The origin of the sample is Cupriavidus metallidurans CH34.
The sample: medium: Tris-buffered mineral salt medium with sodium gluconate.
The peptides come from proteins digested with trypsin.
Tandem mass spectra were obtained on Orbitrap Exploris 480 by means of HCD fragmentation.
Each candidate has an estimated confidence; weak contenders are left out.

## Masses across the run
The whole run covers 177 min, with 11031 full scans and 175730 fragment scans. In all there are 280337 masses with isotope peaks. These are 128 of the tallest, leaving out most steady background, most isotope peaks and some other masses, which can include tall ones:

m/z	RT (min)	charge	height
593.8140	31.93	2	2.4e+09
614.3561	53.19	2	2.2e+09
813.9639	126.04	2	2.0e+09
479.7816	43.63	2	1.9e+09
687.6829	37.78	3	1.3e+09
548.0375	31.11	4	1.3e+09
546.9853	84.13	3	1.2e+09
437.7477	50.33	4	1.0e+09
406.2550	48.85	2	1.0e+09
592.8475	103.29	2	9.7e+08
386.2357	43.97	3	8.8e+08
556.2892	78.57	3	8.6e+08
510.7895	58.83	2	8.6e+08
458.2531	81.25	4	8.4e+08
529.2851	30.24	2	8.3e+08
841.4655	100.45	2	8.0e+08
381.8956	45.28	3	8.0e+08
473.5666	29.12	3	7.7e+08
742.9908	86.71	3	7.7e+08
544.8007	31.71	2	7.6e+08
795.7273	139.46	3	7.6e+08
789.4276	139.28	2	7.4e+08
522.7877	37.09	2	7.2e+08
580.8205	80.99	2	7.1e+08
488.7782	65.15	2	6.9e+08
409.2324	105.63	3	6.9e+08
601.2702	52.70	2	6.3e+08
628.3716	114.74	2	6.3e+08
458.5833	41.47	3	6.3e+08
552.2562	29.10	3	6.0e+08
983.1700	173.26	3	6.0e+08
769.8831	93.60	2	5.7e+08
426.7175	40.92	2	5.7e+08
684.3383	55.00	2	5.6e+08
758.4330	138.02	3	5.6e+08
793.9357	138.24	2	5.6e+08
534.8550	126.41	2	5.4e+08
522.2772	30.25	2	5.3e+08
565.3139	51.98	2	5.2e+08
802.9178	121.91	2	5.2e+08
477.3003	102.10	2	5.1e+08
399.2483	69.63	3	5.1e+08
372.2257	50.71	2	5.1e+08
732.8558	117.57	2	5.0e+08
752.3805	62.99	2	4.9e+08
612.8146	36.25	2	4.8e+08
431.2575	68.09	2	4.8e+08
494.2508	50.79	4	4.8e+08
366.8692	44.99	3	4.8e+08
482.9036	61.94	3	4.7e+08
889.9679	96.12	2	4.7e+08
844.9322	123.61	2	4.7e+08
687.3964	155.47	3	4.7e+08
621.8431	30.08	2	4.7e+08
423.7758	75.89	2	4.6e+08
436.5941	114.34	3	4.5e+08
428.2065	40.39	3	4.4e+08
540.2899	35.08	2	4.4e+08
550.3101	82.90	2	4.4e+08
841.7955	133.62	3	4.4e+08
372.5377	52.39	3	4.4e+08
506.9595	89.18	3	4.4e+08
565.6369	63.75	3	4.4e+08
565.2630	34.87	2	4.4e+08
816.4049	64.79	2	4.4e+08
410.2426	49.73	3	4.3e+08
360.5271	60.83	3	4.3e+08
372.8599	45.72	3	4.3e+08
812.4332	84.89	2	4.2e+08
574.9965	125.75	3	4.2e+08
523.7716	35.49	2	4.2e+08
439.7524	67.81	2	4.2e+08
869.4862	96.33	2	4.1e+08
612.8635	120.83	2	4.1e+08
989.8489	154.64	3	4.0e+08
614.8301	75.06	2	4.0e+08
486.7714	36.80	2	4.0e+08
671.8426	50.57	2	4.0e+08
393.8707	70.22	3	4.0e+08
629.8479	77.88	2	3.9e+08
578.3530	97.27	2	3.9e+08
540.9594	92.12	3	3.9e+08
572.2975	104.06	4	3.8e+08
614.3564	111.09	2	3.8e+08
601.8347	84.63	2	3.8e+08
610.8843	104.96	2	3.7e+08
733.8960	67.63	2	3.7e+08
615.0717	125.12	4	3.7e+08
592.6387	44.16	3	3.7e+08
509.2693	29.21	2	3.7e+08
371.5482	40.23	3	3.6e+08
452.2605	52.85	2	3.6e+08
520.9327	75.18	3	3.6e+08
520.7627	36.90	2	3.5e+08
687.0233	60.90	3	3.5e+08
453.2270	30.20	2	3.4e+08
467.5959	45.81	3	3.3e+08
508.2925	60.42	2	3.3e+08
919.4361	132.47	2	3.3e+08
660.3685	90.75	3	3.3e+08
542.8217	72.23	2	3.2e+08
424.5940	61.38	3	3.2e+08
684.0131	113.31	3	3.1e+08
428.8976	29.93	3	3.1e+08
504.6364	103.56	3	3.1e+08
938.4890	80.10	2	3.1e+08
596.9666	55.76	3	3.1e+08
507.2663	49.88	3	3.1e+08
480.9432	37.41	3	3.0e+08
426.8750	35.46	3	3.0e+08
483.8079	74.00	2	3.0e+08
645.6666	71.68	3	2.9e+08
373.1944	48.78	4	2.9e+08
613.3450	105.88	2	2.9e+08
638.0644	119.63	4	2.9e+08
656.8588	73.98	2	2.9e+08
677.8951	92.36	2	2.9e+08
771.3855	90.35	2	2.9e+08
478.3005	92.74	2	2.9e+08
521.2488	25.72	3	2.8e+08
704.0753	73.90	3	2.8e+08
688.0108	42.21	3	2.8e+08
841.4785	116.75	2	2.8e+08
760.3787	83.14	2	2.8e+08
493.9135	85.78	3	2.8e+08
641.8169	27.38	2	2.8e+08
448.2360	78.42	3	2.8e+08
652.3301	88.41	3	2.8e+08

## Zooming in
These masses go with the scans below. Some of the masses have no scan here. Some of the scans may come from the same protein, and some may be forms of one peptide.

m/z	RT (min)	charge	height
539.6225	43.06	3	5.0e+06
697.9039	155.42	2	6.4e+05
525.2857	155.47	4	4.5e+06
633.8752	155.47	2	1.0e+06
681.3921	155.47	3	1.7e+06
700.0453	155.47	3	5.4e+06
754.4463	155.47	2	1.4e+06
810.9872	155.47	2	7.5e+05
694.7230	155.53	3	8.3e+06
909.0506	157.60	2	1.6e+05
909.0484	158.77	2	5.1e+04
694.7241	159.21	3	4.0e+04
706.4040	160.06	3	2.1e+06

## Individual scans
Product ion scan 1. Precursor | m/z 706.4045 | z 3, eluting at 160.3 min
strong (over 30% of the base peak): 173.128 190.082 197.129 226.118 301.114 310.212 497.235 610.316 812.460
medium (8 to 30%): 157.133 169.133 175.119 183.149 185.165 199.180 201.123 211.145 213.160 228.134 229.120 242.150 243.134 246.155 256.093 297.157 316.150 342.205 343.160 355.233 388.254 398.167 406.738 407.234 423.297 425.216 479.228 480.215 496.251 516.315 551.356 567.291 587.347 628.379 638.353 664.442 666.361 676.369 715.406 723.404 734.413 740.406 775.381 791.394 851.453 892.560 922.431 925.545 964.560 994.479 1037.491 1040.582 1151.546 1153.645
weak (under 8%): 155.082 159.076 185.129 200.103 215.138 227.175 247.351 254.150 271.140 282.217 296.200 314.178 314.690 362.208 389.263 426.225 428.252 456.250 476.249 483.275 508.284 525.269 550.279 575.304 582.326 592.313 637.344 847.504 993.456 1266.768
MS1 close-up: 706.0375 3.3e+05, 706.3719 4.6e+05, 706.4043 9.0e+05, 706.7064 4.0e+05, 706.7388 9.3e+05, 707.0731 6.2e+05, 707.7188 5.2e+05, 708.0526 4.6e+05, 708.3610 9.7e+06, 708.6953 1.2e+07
What it could be:
1) [Carbamidomethyl]-DQPVILQLLDLPQAQAAVK | 65%
2) D[Carbamidomethyl]QPVILQLLDLPQAQAAVK | 5%
Too few site-determining ions to place the modification firmly.
From: Malate dehydrogenase (mdh, Q1LKG0), if the peptide is right
Annotated peaks, assuming the first:
* 242.150 = int(AAV)
* 271.140 = int(AQA)
* 297.157 = int(PQA)
* 301.114 = b2
* 310.212 = int(PVI)
* 342.205 = int(LLD)
* 355.233 = int(ILQ)
* 388.254 = y4
* 398.167 = b3
* 406.738 = y8 2+
* 423.297 = int(PVIL)
* 425.216 = int(PQAQ)
* 479.228 = b4-H2O
* 480.215 = b4-NH3
* 496.251 = int(PQAQA)
* 497.235 = b4
* 516.315 = y5
* 551.356 = int(PVILQ)
* 567.291 = int(PQAQAA)
* 582.326 = a5
* 587.347 = y6
* 592.313 = b5-H2O
* 610.316 = b5
* 664.442 = int(PVILQL)
* 715.406 = y7
* 723.404 = b6
* 812.460 = y8
* 851.453 = b7
* 925.545 = y9
* 964.560 = b8
* 1040.582 = y10
* 1153.645 = y11

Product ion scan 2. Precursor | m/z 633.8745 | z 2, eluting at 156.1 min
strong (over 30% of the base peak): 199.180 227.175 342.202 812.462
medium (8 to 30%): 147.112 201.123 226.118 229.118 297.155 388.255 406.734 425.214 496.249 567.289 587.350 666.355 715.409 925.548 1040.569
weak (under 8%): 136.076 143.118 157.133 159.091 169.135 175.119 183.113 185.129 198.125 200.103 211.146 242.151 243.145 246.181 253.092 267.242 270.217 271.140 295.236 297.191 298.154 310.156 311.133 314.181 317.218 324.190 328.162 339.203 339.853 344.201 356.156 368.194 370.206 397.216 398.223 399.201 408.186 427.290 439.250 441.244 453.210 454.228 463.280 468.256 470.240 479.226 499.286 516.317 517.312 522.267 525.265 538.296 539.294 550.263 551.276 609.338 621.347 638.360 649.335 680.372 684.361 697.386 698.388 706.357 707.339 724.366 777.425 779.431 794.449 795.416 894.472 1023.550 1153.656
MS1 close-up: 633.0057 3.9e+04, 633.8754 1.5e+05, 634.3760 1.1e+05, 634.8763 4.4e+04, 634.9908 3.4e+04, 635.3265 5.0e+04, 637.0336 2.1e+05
What it could be:
1) LLDLPQAQAAVK | 99%
From: Malate dehydrogenase (mdh, Q1LKG0)
Annotated peaks:
* 147.112 = y1
* 198.125 = int(PQ-CO)
* 199.180 = a2
* 200.103 = int(QA)
* 201.123 = int(LD-CO)
* 211.146 = int(LP)
* 226.118 = int(PQ)
* 227.175 = b2
* 229.118 = int(LD)
* 242.151 = int(AAV)
* 246.181 = y2
* 271.140 = int(AQA)
* 297.155 = int(PQA)
* 317.218 = y3
* 324.190 = b3-H2O
* 328.162 = int(QAQ)
* 339.203 = int(LPQ)
* 342.202 = b3
* 370.206 = int(QAAV)
* 388.255 = y4
* 398.223 = y8-NH3 2+
* 399.201 = int(QAQA)
* 406.734 = y8 2+
* 425.214 = int(PQAQ)
* 454.228 = int(DLPQ)
* 463.280 = y9 2+
* 496.249 = int(PQAQA)
* 499.286 = y5-NH3
* 516.317 = y5
* 567.289 = int(PQAQAA)
* 587.350 = y6
* 698.388 = y7-NH3
* 715.409 = y7
* 812.462 = y8
* 925.548 = y9
* 1023.550 = y10-NH3
* 1040.569 = y10
* 1153.656 = y11

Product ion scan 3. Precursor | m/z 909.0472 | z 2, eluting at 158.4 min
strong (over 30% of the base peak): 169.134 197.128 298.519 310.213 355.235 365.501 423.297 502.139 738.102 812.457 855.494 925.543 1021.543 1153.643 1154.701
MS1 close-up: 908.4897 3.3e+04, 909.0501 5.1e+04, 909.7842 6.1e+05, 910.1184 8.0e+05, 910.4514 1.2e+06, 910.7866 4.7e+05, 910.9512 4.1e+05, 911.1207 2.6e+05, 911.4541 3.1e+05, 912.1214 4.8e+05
Against scan 2, this peptide measures about 550.35 Da heavier. The peaks in common include that scan's y8, y9 and y11.
What it could be:
1) PVILQLLDLPQAQAAVK | 90%
From: Malate dehydrogenase (mdh, Q1LKG0)
Annotated peaks:
* 169.134 = a2
* 197.128 = b2
* 310.213 = b3
* 355.235 = int(ILQ)
* 423.297 = b4
* 812.457 = y8
* 925.543 = y9
* 1153.643 = y11

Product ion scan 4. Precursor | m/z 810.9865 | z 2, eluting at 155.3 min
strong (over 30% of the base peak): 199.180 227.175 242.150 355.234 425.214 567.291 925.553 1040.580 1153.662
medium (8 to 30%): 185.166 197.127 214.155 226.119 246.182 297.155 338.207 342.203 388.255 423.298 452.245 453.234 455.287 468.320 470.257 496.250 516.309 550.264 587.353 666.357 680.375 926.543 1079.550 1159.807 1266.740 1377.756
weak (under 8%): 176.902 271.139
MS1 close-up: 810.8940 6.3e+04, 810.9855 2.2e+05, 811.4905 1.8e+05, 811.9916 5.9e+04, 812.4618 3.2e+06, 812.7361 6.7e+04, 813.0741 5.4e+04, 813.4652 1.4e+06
Compared with scan 3, the neutral mass is about 196.12 Da lighter. Recurring here: that scan's y9 and y11. Moved by the same mass: that scan's b4 to 227.175 (b2 here).
What it could be:
1) ILQLLDLPQAQAAVK | 99%
From: Malate dehydrogenase (mdh, Q1LKG0)
Annotated peaks:
* 199.180 = a2
* 214.155 = int(LQ-CO)
* 226.119 = int(PQ)
* 227.175 = b2
* 242.150 = int(LQ)
* 246.182 = y2
* 271.139 = int(AQA)
* 297.155 = int(PQA)
* 338.207 = b3-NH3
* 342.203 = int(LLD)
* 355.234 = b3
* 388.255 = y4
* 425.214 = int(PQAQ)
* 455.287 = int(LLDL)
* 468.320 = b4
* 496.250 = int(PQAQA)
* 516.309 = y5
* 567.291 = int(PQAQAA)
* 587.353 = y6
* 925.553 = y9
* 1040.580 = y10
* 1153.662 = y11
* 1266.740 = y12
* 1377.756 = y13-NH3

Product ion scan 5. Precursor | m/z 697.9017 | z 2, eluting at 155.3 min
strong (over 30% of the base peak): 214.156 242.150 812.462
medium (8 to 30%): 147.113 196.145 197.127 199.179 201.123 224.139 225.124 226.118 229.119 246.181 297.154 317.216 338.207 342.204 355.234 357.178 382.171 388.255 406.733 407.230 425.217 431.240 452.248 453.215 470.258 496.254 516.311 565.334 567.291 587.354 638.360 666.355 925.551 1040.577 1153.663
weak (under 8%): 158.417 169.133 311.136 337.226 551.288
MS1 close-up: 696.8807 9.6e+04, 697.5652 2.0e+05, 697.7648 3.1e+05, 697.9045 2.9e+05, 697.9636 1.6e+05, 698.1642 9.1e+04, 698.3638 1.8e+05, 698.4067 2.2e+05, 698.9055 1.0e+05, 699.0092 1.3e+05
Compared with scan 2, this peptide measures about 128.05 Da heavier. Shared peaks include that scan's y4, y5, y6, y8, y8 2+, y9, y10 and y11. Moved by the same mass: scan 2's b2 to 355.234 (b3 here), b3 to 470.258 (b4 here).
What it could be:
1) QLLDLPQAQAAVK | 99%
From: Malate dehydrogenase (mdh, Q1LKG0)
Annotated peaks:
* 147.113 = y1
* 201.123 = int(LD-CO)
* 214.156 = a2
* 224.139 = b2-H2O
* 225.124 = b2-NH3
* 226.118 = int(PQ)
* 229.119 = int(LD)
* 242.150 = b2
* 246.181 = y2
* 297.154 = int(PQA)
* 317.216 = y3
* 337.226 = b3-H2O
* 338.207 = b3-NH3
* 342.204 = int(LLD)
* 355.234 = b3
* 388.255 = y4
* 406.733 = y8 2+
* 425.217 = int(PQAQ)
* 452.248 = b4-H2O
* 470.258 = b4
* 496.254 = int(PQAQA)
* 516.311 = y5
* 565.334 = b5-H2O
* 567.291 = int(PQAQAA)
* 587.354 = y6
* 812.462 = y8
* 925.551 = y9
* 1040.577 = y10
* 1153.663 = y11

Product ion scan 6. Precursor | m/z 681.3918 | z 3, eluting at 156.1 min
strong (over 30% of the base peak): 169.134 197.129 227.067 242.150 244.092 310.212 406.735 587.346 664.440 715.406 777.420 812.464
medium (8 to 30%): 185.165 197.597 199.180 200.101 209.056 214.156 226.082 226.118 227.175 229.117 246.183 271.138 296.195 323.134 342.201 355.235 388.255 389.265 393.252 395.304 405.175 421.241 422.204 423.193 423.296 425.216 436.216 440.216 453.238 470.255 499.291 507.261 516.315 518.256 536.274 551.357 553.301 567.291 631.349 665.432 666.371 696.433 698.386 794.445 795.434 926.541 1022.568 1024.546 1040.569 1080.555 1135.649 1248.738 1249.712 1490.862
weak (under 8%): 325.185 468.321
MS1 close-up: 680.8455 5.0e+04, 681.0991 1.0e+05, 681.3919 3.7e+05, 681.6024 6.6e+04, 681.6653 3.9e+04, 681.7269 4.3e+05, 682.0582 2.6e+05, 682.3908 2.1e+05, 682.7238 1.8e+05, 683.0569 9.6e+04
Compared with scan 4, the neutral mass is about 421.20 Da heavier. The two peak together, so the shorter may have broken off the longer in the ion source. Recurring here: that scan's y2, y4, y5 and y6.
What it could be:
1) DQPVILQLLD[Dehydrated]LPQAQAAVK | 85%
From: Malate dehydrogenase (mdh, Q1LKG0)
Annotated peaks:
* 169.134 = int(PV-CO)
* 197.129 = int(PV)
* 199.180 = int(IL-CO)
* 214.156 = int(LQ-CO)
* 226.082 = b2-H2O
* 226.118 = int(QP)
* 227.067 = b2-NH3
* 227.175 = int(IL)
* 242.150 = int(LQ)
* 244.092 = b2
* 246.183 = y2
* 310.212 = int(PVI)
* 323.134 = b3-H2O
* 355.235 = int(ILQ)
* 388.255 = y4
* 406.735 = y8 2+
* 422.204 = b4-H2O
* 423.193 = b4-NH3
* 423.296 = int(PVIL)
* 425.216 = int(PQAQ)
* 440.216 = b4
* 468.321 = int(ILQL)
* 499.291 = y5-NH3
* 516.315 = y5
* 536.274 = b5-NH3
* 551.357 = int(PVILQ)
* 553.301 = b5
* 567.291 = int(PQAQAA)
* 587.346 = y6
* 664.440 = int(PVILQL)
* 666.371 = b6
* 698.386 = y7-NH3
* 715.406 = y7
* 777.420 = b7-NH3
* 794.445 = b7
* 795.434 = y8-NH3
* 812.464 = y8
* 1022.568 = y10
* 1135.649 = y11
* 1248.738 = y12

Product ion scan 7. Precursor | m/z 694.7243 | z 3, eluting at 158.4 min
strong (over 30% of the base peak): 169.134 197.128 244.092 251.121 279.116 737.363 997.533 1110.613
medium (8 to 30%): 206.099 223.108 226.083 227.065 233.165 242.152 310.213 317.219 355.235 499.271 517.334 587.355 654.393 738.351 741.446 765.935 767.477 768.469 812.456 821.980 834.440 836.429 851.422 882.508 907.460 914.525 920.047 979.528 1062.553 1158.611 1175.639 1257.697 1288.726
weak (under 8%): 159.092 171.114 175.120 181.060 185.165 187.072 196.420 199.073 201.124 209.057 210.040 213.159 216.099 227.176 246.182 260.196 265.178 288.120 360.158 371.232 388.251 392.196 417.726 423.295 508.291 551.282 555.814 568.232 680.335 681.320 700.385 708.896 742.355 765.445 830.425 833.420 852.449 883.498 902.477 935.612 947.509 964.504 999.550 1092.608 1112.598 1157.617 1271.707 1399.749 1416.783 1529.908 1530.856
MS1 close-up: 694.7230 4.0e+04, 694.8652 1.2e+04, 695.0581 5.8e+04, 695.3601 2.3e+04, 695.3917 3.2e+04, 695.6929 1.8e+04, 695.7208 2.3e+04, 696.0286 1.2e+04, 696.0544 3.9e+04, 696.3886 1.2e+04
Relative to scan 6, the neutral mass is about 40.00 Da heavier. Shared peaks include scan 6's b2, y2, y4, y6 and y8. Moved by the same mass: scan 6's y10 to 1062.553, y11 to 1175.639, y12 to 1288.726.
What it could be:
1) DQPVILQLLDLPQAQAAVK with a sodium ion in place of a proton (+21.982 Da) (unlocalised) | 90%
From: Malate dehydrogenase (mdh, Q1LKG0)
Annotated peaks:
* 216.099 = a2
* 226.083 = b2-H2O
* 227.065 = b2-NH3
* 242.152 = int(AAV)
* 244.092 = b2
* 246.182 = y2
* 310.213 = int(PVI)
* 317.219 = y3
* 355.235 = int(ILQ)
* 371.232 = y4-NH3
* 388.251 = y4
* 423.295 = int(PVIL)
* 587.355 = y6
* 700.385 = y13-NH3 2+
* 708.896 = y13 2+
* 765.445 = y14 2+
* 812.456 = y8
* 821.980 = y15 2+
* 920.047 = y17 2+
* 1062.553 = y10
* 1157.617 = b10
* 1158.611 = y11-NH3
* 1175.639 = y11
* 1271.707 = y12-NH3
* 1288.726 = y12
* 1399.749 = y13-NH3
* 1416.783 = y13

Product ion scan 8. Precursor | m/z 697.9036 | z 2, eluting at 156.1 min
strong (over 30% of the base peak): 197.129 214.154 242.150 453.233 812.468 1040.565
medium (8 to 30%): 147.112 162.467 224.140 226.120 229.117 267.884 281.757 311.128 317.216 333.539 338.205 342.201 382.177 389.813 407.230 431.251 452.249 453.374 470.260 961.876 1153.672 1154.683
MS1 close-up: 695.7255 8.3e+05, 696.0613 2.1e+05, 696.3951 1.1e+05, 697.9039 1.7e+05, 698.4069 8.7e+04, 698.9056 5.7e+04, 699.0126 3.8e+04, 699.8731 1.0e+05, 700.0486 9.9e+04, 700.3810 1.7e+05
Same precursor as scan 5. Shared peaks include scan 5's b2, b4, y1, y3, y8, y10 and y11.
What it could be:
1) QLLDLPQAQAAVK | 99%
From: Malate dehydrogenase (mdh, Q1LKG0)
Annotated peaks:
* 147.112 = y1
* 214.154 = a2
* 224.140 = b2-H2O
* 226.120 = int(PQ)
* 229.117 = int(LD)
* 242.150 = b2
* 317.216 = y3
* 338.205 = b3-NH3
* 342.201 = int(LLD)
* 452.249 = b4-H2O
* 453.233 = b4-NH3
* 470.260 = b4
* 812.468 = y8
* 1040.565 = y10
* 1153.672 = y11
* 1154.683 = y11 isotope

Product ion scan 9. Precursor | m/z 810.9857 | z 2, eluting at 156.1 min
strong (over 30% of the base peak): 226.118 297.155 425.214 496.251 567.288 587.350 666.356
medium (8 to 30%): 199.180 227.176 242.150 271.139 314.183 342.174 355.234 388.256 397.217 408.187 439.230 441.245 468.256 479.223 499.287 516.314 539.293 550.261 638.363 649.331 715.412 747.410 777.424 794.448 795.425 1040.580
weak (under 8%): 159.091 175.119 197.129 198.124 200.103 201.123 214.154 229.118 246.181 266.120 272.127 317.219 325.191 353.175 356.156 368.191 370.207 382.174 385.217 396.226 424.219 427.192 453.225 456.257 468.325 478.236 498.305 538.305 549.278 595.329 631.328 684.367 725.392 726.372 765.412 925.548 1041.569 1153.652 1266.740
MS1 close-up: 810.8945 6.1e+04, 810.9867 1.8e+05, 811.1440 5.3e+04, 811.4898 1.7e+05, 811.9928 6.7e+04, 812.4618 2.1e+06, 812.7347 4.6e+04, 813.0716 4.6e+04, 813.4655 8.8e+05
Same precursor as scan 4. Recurring here: scan 4's y2, y4, y5, y6, y9, y10, y11 and y12.
What it could be:
1) ILQLLDLPQAQAAVK | 99%
From: Malate dehydrogenase (mdh, Q1LKG0)
Annotated peaks:
* 199.180 = a2
* 227.176 = b2
* 242.150 = int(AAV)
* 246.181 = y2
* 271.139 = int(AQA)
* 297.155 = int(PQA)
* 317.219 = y3
* 355.234 = b3
* 370.207 = int(QAAV)
* 388.256 = y4
* 425.214 = int(PQAQ)
* 496.251 = int(PQAQA)
* 499.287 = y5-NH3
* 516.314 = y5
* 567.288 = int(PQAQAA)
* 587.350 = y6
* 715.412 = y7
* 925.548 = y9
* 1040.580 = y10
* 1153.652 = y11
* 1266.740 = y12

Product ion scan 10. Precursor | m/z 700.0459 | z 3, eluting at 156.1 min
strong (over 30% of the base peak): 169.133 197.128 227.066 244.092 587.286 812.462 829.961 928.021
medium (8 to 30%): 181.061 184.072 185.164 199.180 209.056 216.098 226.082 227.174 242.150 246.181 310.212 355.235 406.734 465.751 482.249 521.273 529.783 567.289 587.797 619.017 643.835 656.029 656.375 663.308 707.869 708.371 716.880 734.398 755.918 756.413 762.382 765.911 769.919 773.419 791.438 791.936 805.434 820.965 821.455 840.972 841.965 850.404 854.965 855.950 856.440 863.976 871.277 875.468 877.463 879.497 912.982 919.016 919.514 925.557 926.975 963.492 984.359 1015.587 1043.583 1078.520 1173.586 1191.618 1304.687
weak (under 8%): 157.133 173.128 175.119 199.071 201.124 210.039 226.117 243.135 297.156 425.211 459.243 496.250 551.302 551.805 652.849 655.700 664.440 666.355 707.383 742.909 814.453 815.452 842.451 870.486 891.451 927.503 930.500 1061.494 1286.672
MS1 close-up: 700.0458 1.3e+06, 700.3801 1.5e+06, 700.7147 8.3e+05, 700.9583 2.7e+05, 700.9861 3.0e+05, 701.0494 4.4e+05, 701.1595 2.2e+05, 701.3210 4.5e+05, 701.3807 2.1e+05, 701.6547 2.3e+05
What it could be: no confident match

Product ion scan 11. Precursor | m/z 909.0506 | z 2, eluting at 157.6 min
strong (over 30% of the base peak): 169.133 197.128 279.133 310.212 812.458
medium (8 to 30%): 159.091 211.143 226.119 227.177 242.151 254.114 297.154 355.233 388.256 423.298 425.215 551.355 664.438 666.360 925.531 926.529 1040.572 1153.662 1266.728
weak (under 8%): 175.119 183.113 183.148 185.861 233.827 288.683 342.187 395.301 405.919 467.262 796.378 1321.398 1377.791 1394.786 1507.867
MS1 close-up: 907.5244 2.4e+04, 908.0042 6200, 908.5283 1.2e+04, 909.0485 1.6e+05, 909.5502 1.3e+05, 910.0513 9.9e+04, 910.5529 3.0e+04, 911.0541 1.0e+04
Same precursor as scan 3. The peaks in common include that scan's b2, b3, b4, y8, y9 and y11.
What it could be:
1) PVILQLLDLPQAQAAVK | 99%
From: Malate dehydrogenase (mdh, Q1LKG0)
Annotated peaks:
* 169.133 = a2
* 183.148 = int(LP-CO)
* 197.128 = b2
* 211.143 = int(LP)
* 226.119 = int(PQ)
* 227.177 = int(IL)
* 242.151 = int(LQ)
* 297.154 = int(PQA)
* 310.212 = b3
* 355.233 = int(ILQ)
* 388.256 = y4
* 395.301 = a4
* 423.298 = b4
* 425.215 = int(PQAQ)
* 551.355 = b5
* 664.438 = b6
* 812.458 = y8
* 925.531 = y9
* 1040.572 = y10
* 1153.662 = y11
* 1266.728 = y12
* 1377.791 = y13-NH3
* 1394.786 = y13
* 1507.867 = y14

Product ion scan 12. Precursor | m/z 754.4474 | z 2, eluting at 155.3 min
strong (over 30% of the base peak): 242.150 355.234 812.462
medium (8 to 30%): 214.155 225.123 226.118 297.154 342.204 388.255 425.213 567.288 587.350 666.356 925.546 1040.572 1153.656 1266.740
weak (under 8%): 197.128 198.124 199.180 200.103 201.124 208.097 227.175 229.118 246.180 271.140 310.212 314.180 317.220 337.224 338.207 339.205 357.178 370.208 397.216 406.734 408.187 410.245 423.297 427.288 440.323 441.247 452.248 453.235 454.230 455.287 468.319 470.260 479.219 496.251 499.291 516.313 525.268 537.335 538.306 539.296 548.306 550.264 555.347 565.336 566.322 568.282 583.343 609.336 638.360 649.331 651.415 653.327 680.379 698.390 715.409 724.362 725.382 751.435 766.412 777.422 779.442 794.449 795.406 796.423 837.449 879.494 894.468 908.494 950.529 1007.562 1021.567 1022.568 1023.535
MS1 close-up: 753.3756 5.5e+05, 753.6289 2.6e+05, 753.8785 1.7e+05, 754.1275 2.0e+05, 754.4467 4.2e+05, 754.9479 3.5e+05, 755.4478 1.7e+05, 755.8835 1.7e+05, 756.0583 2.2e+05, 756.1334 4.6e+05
Compared with scan 9, the neutral mass is about 113.08 Da lighter. The two peak together, so the shorter may have broken off the longer in the ion source. Recurring here: scan 9's y4, y5, y6, y7, y9, y10, y11 and y12.
What it could be:
1) LQLLDLPQAQAAVK | 99%
From: Malate dehydrogenase (mdh, Q1LKG0)
Annotated peaks:
* 198.124 = int(PQ-CO)
* 199.180 = int(LL-CO)
* 200.103 = int(QA)
* 201.124 = int(LD-CO)
* 214.155 = a2
* 225.123 = b2-NH3
* 226.118 = int(PQ)
* 227.175 = int(LL)
* 229.118 = int(LD)
* 242.150 = b2
* 246.180 = y2
* 271.140 = int(AQA)
* 297.154 = int(PQA)
* 317.220 = y3
* 337.224 = b3-H2O
* 338.207 = b3-NH3
* 339.205 = int(LPQ)
* 342.204 = int(LLD)
* 355.234 = b3
* 370.208 = int(QAAV)
* 388.255 = y4
* 406.734 = y8 2+
* 425.213 = int(PQAQ)
* 440.323 = a4
* 454.230 = int(DLPQ)
* 455.287 = int(LLDL)
* 468.319 = b4
* 470.260 = int(QLLD)
* 496.251 = int(PQAQA)
* 499.291 = y5-NH3
* 516.313 = y5
* 555.347 = a5
* 565.336 = b5-H2O
* 566.322 = b5-NH3
* 567.288 = int(PQAQAA)
* 583.343 = b5
* 587.350 = y6
* 715.409 = y7
* 812.462 = y8
* 925.546 = y9
* 1022.568 = y10-H2O
* 1040.572 = y10
* 1153.656 = y11
* 1266.740 = y12

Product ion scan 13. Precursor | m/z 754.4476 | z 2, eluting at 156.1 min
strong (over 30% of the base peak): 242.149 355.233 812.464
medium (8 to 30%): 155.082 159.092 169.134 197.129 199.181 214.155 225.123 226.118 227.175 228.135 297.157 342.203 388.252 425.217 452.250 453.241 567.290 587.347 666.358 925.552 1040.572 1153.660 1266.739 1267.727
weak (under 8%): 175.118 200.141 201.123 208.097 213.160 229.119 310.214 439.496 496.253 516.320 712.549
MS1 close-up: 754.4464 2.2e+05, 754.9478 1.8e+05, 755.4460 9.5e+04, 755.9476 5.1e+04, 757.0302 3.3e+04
The same precursor as scan 12. The peaks in common include scan 12's y4, y5, y6, y8, y9, y10, y11 and y12.
What it could be:
1) LQLLDLPQAQAAVK | 99%
From: Malate dehydrogenase (mdh, Q1LKG0)
Annotated peaks:
* 199.181 = int(LL-CO)
* 201.123 = int(LD-CO)
* 214.155 = a2
* 225.123 = b2-NH3
* 226.118 = int(PQ)
* 227.175 = int(LL)
* 229.119 = int(LD)
* 242.149 = b2
* 297.157 = int(PQA)
* 342.203 = int(LLD)
* 355.233 = b3
* 388.252 = y4
* 496.253 = int(PQAQA)
* 516.320 = y5
* 567.290 = int(PQAQAA)
* 587.347 = y6
* 812.464 = y8
* 925.552 = y9
* 1040.572 = y10
* 1153.660 = y11
* 1266.739 = y12

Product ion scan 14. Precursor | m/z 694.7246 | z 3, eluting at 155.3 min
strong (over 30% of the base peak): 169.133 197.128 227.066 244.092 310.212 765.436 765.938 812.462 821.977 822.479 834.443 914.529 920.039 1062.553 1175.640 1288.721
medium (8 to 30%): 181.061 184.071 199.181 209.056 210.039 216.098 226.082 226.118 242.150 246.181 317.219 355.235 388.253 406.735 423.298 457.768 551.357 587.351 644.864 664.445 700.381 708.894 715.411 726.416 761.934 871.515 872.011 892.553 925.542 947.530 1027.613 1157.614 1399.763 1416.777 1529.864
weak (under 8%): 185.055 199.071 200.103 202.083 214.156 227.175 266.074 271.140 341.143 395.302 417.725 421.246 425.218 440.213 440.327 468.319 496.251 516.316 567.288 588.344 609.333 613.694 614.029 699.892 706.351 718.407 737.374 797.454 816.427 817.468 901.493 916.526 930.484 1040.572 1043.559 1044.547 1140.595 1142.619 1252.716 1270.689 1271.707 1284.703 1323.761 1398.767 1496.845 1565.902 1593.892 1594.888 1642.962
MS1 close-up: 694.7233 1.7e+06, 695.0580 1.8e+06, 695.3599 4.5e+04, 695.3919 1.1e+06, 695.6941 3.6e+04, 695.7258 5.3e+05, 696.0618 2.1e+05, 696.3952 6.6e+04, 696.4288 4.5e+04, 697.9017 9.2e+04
Same precursor as scan 7, but 3 min earlier. Recurring here: scan 7's y10, y11, y12, y13, y13 2+, y14 2+, y15 2+ and y17 2+.
What it could be:
1) DQPVILQLLDLPQAQAAVK with a sodium ion in place of a proton (+21.982 Da); the site is not settled | 90%
From: Malate dehydrogenase (mdh, Q1LKG0)
Annotated peaks:
* 169.133 = int(PV-CO)
* 197.128 = int(PV)
* 199.181 = int(IL-CO)
* 200.103 = int(QA)
* 214.156 = int(LQ-CO)
* 216.098 = a2
* 226.082 = b2-H2O
* 226.118 = int(QP)
* 227.066 = b2-NH3
* 227.175 = int(IL)
* 242.150 = int(LQ)
* 244.092 = b2
* 246.181 = y2
* 271.140 = int(AQA)
* 310.212 = int(PVI)
* 317.219 = y3
* 341.143 = b3
* 355.235 = int(ILQ)
* 388.253 = y4
* 406.735 = y8 2+
* 423.298 = int(PVIL)
* 440.213 = b4
* 468.319 = int(ILQL)
* 496.251 = int(PQAQA)
* 516.316 = y5
* 551.357 = int(PVILQ)
* 567.288 = int(PQAQAA)
* 587.351 = y6
* 613.694 = y17 3+
* 614.029 = y17 3+ isotope
* 644.864 = y12 2+
* 699.892 = y13-H2O 2+
* 700.381 = y13-NH3 2+
* 708.894 = y13 2+
* 715.411 = y7
* 765.436 = y14 2+
* 765.938 = y14 2+ isotope
* 812.462 = y8
* 821.977 = y15 2+
* 822.479 = y15 2+ isotope
* 871.515 = y16 2+
* 872.011 = y16 2+ isotope
* 920.039 = y17 2+
* 925.542 = y9
* 1044.547 = y10-H2O
* 1062.553 = y10
* 1140.595 = b10-NH3
* 1157.614 = b10
* 1175.640 = y11
* 1270.689 = b11
* 1271.707 = y12-NH3
* 1288.721 = y12
* 1398.767 = y13-H2O
* 1399.763 = y13-NH3
* 1416.777 = y13
* 1529.864 = y14
* 1642.962 = y15

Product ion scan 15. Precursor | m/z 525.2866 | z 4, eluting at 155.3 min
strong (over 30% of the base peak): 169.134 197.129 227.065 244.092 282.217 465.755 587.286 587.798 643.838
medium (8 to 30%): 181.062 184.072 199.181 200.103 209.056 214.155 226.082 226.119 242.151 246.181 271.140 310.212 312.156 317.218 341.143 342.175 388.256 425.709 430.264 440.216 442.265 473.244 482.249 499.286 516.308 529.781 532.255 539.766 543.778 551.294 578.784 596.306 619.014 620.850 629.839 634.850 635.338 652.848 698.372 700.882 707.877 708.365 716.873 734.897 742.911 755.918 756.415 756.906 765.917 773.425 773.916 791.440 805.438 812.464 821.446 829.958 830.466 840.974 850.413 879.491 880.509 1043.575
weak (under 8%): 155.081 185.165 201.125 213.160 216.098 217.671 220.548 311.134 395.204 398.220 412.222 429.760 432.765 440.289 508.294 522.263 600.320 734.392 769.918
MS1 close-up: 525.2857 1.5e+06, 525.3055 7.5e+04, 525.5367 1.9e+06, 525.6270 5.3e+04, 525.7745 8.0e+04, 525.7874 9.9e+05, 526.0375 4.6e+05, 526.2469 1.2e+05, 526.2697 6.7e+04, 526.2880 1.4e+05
What it could be: unassigned

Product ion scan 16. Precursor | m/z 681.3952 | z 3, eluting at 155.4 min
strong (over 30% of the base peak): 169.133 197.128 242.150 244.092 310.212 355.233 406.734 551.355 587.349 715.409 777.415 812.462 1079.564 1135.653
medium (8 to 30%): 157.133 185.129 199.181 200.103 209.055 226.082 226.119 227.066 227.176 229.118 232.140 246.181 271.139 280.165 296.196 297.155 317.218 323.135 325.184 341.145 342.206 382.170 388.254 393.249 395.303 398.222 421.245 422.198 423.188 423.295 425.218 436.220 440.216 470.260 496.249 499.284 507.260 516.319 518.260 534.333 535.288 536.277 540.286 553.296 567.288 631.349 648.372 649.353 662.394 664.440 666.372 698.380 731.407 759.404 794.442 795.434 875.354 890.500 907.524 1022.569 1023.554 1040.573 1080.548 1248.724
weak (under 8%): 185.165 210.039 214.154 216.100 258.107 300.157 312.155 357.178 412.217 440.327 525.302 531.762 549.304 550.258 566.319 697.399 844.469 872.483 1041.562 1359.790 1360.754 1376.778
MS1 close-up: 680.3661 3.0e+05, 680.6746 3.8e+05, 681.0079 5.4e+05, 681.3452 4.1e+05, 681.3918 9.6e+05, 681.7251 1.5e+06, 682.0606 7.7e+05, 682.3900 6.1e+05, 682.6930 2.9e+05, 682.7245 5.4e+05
The same precursor as scan 6. Shared peaks include that scan's y5, y6, y7, y8, y8 2+, y10, y11 and y12.
What it could be:
1) DQPVILQLLD[Dehydrated]LPQAQAAVK | 80%
From: Malate dehydrogenase (mdh, Q1LKG0), if the peptide is right
Annotated peaks:
* 169.133 = int(PV-CO)
* 197.128 = int(PV)
* 199.181 = int(IL-CO)
* 200.103 = int(QA)
* 214.154 = int(LQ-CO)
* 216.100 = a2
* 226.082 = b2-H2O
* 226.119 = int(QP)
* 227.066 = b2-NH3
* 227.176 = int(IL)
* 242.150 = int(LQ)
* 244.092 = b2
* 246.181 = y2
* 271.139 = int(AQA)
* 297.155 = int(PQA)
* 310.212 = int(PVI)
* 317.218 = y3
* 323.135 = b3-H2O
* 341.145 = b3
* 355.233 = int(ILQ)
* 388.254 = y4
* 398.222 = y8-NH3 2+
* 406.734 = y8 2+
* 412.217 = a4
* 421.245 = int(LD[Dehydrated]LP)
* 422.198 = b4-H2O
* 423.188 = b4-NH3
* 423.295 = int(PVIL)
* 436.220 = int(D[Dehydrated]LPQ)
* 440.216 = b4
* 496.249 = int(PQAQA)
* 499.284 = y5-NH3
* 516.319 = y5
* 525.302 = a5
* 535.288 = b5-H2O
* 536.277 = b5-NH3
* 551.355 = int(PVILQ)
* 553.296 = b5
* 567.288 = int(PQAQAA)
* 587.349 = y6
* 648.372 = b6-H2O
* 649.353 = b6-NH3
* 664.440 = int(PVILQL)
* 666.372 = b6
* 698.380 = y7-NH3
* 715.409 = y7
* 777.415 = b7-NH3
* 794.442 = b7
* 795.434 = y8-NH3
* 812.462 = y8
* 890.500 = b8-NH3
* 907.524 = b8
* 1022.569 = y10
* 1135.653 = y11
* 1248.724 = y12
* 1376.778 = y13

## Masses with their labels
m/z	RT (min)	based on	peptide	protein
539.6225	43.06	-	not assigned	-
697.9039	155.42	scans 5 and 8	QLLDLPQAQAAVK	mdh
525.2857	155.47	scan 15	not assigned	-
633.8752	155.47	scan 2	LLDLPQAQAAVK	mdh
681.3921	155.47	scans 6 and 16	DQPVILQLLD[Dehydrated]LPQAQAAVK	mdh
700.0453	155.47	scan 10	not assigned	-
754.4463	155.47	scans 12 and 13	LQLLDLPQAQAAVK	mdh
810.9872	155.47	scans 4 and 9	ILQLLDLPQAQAAVK	mdh
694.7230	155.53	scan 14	DQPVILQLLDLPQAQAAVK and a sodium ion in place of a proton (+21.982 Da), position not fixed by the fragments	mdh
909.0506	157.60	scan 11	PVILQLLDLPQAQAAVK	mdh
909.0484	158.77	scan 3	PVILQLLDLPQAQAAVK	mdh
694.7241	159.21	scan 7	DQPVILQLLDLPQAQAAVK, carrying a sodium ion in place of a proton (+21.982 Da) at an undetermined site	mdh
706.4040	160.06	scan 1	[Carbamidomethyl]-DQPVILQLLDLPQAQAAVK (uncertain)	mdh, if the peptide is right

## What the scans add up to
- Scans 2, 3, 4, 5, 6, 7, 8, 9, 11, 12, 13 and 14: 6 peptides of Malate dehydrogenase (mdh, Q1LKG0). These scans cover residues 34-52 of its 327 residues. Scans 1 and 16 may belong here too.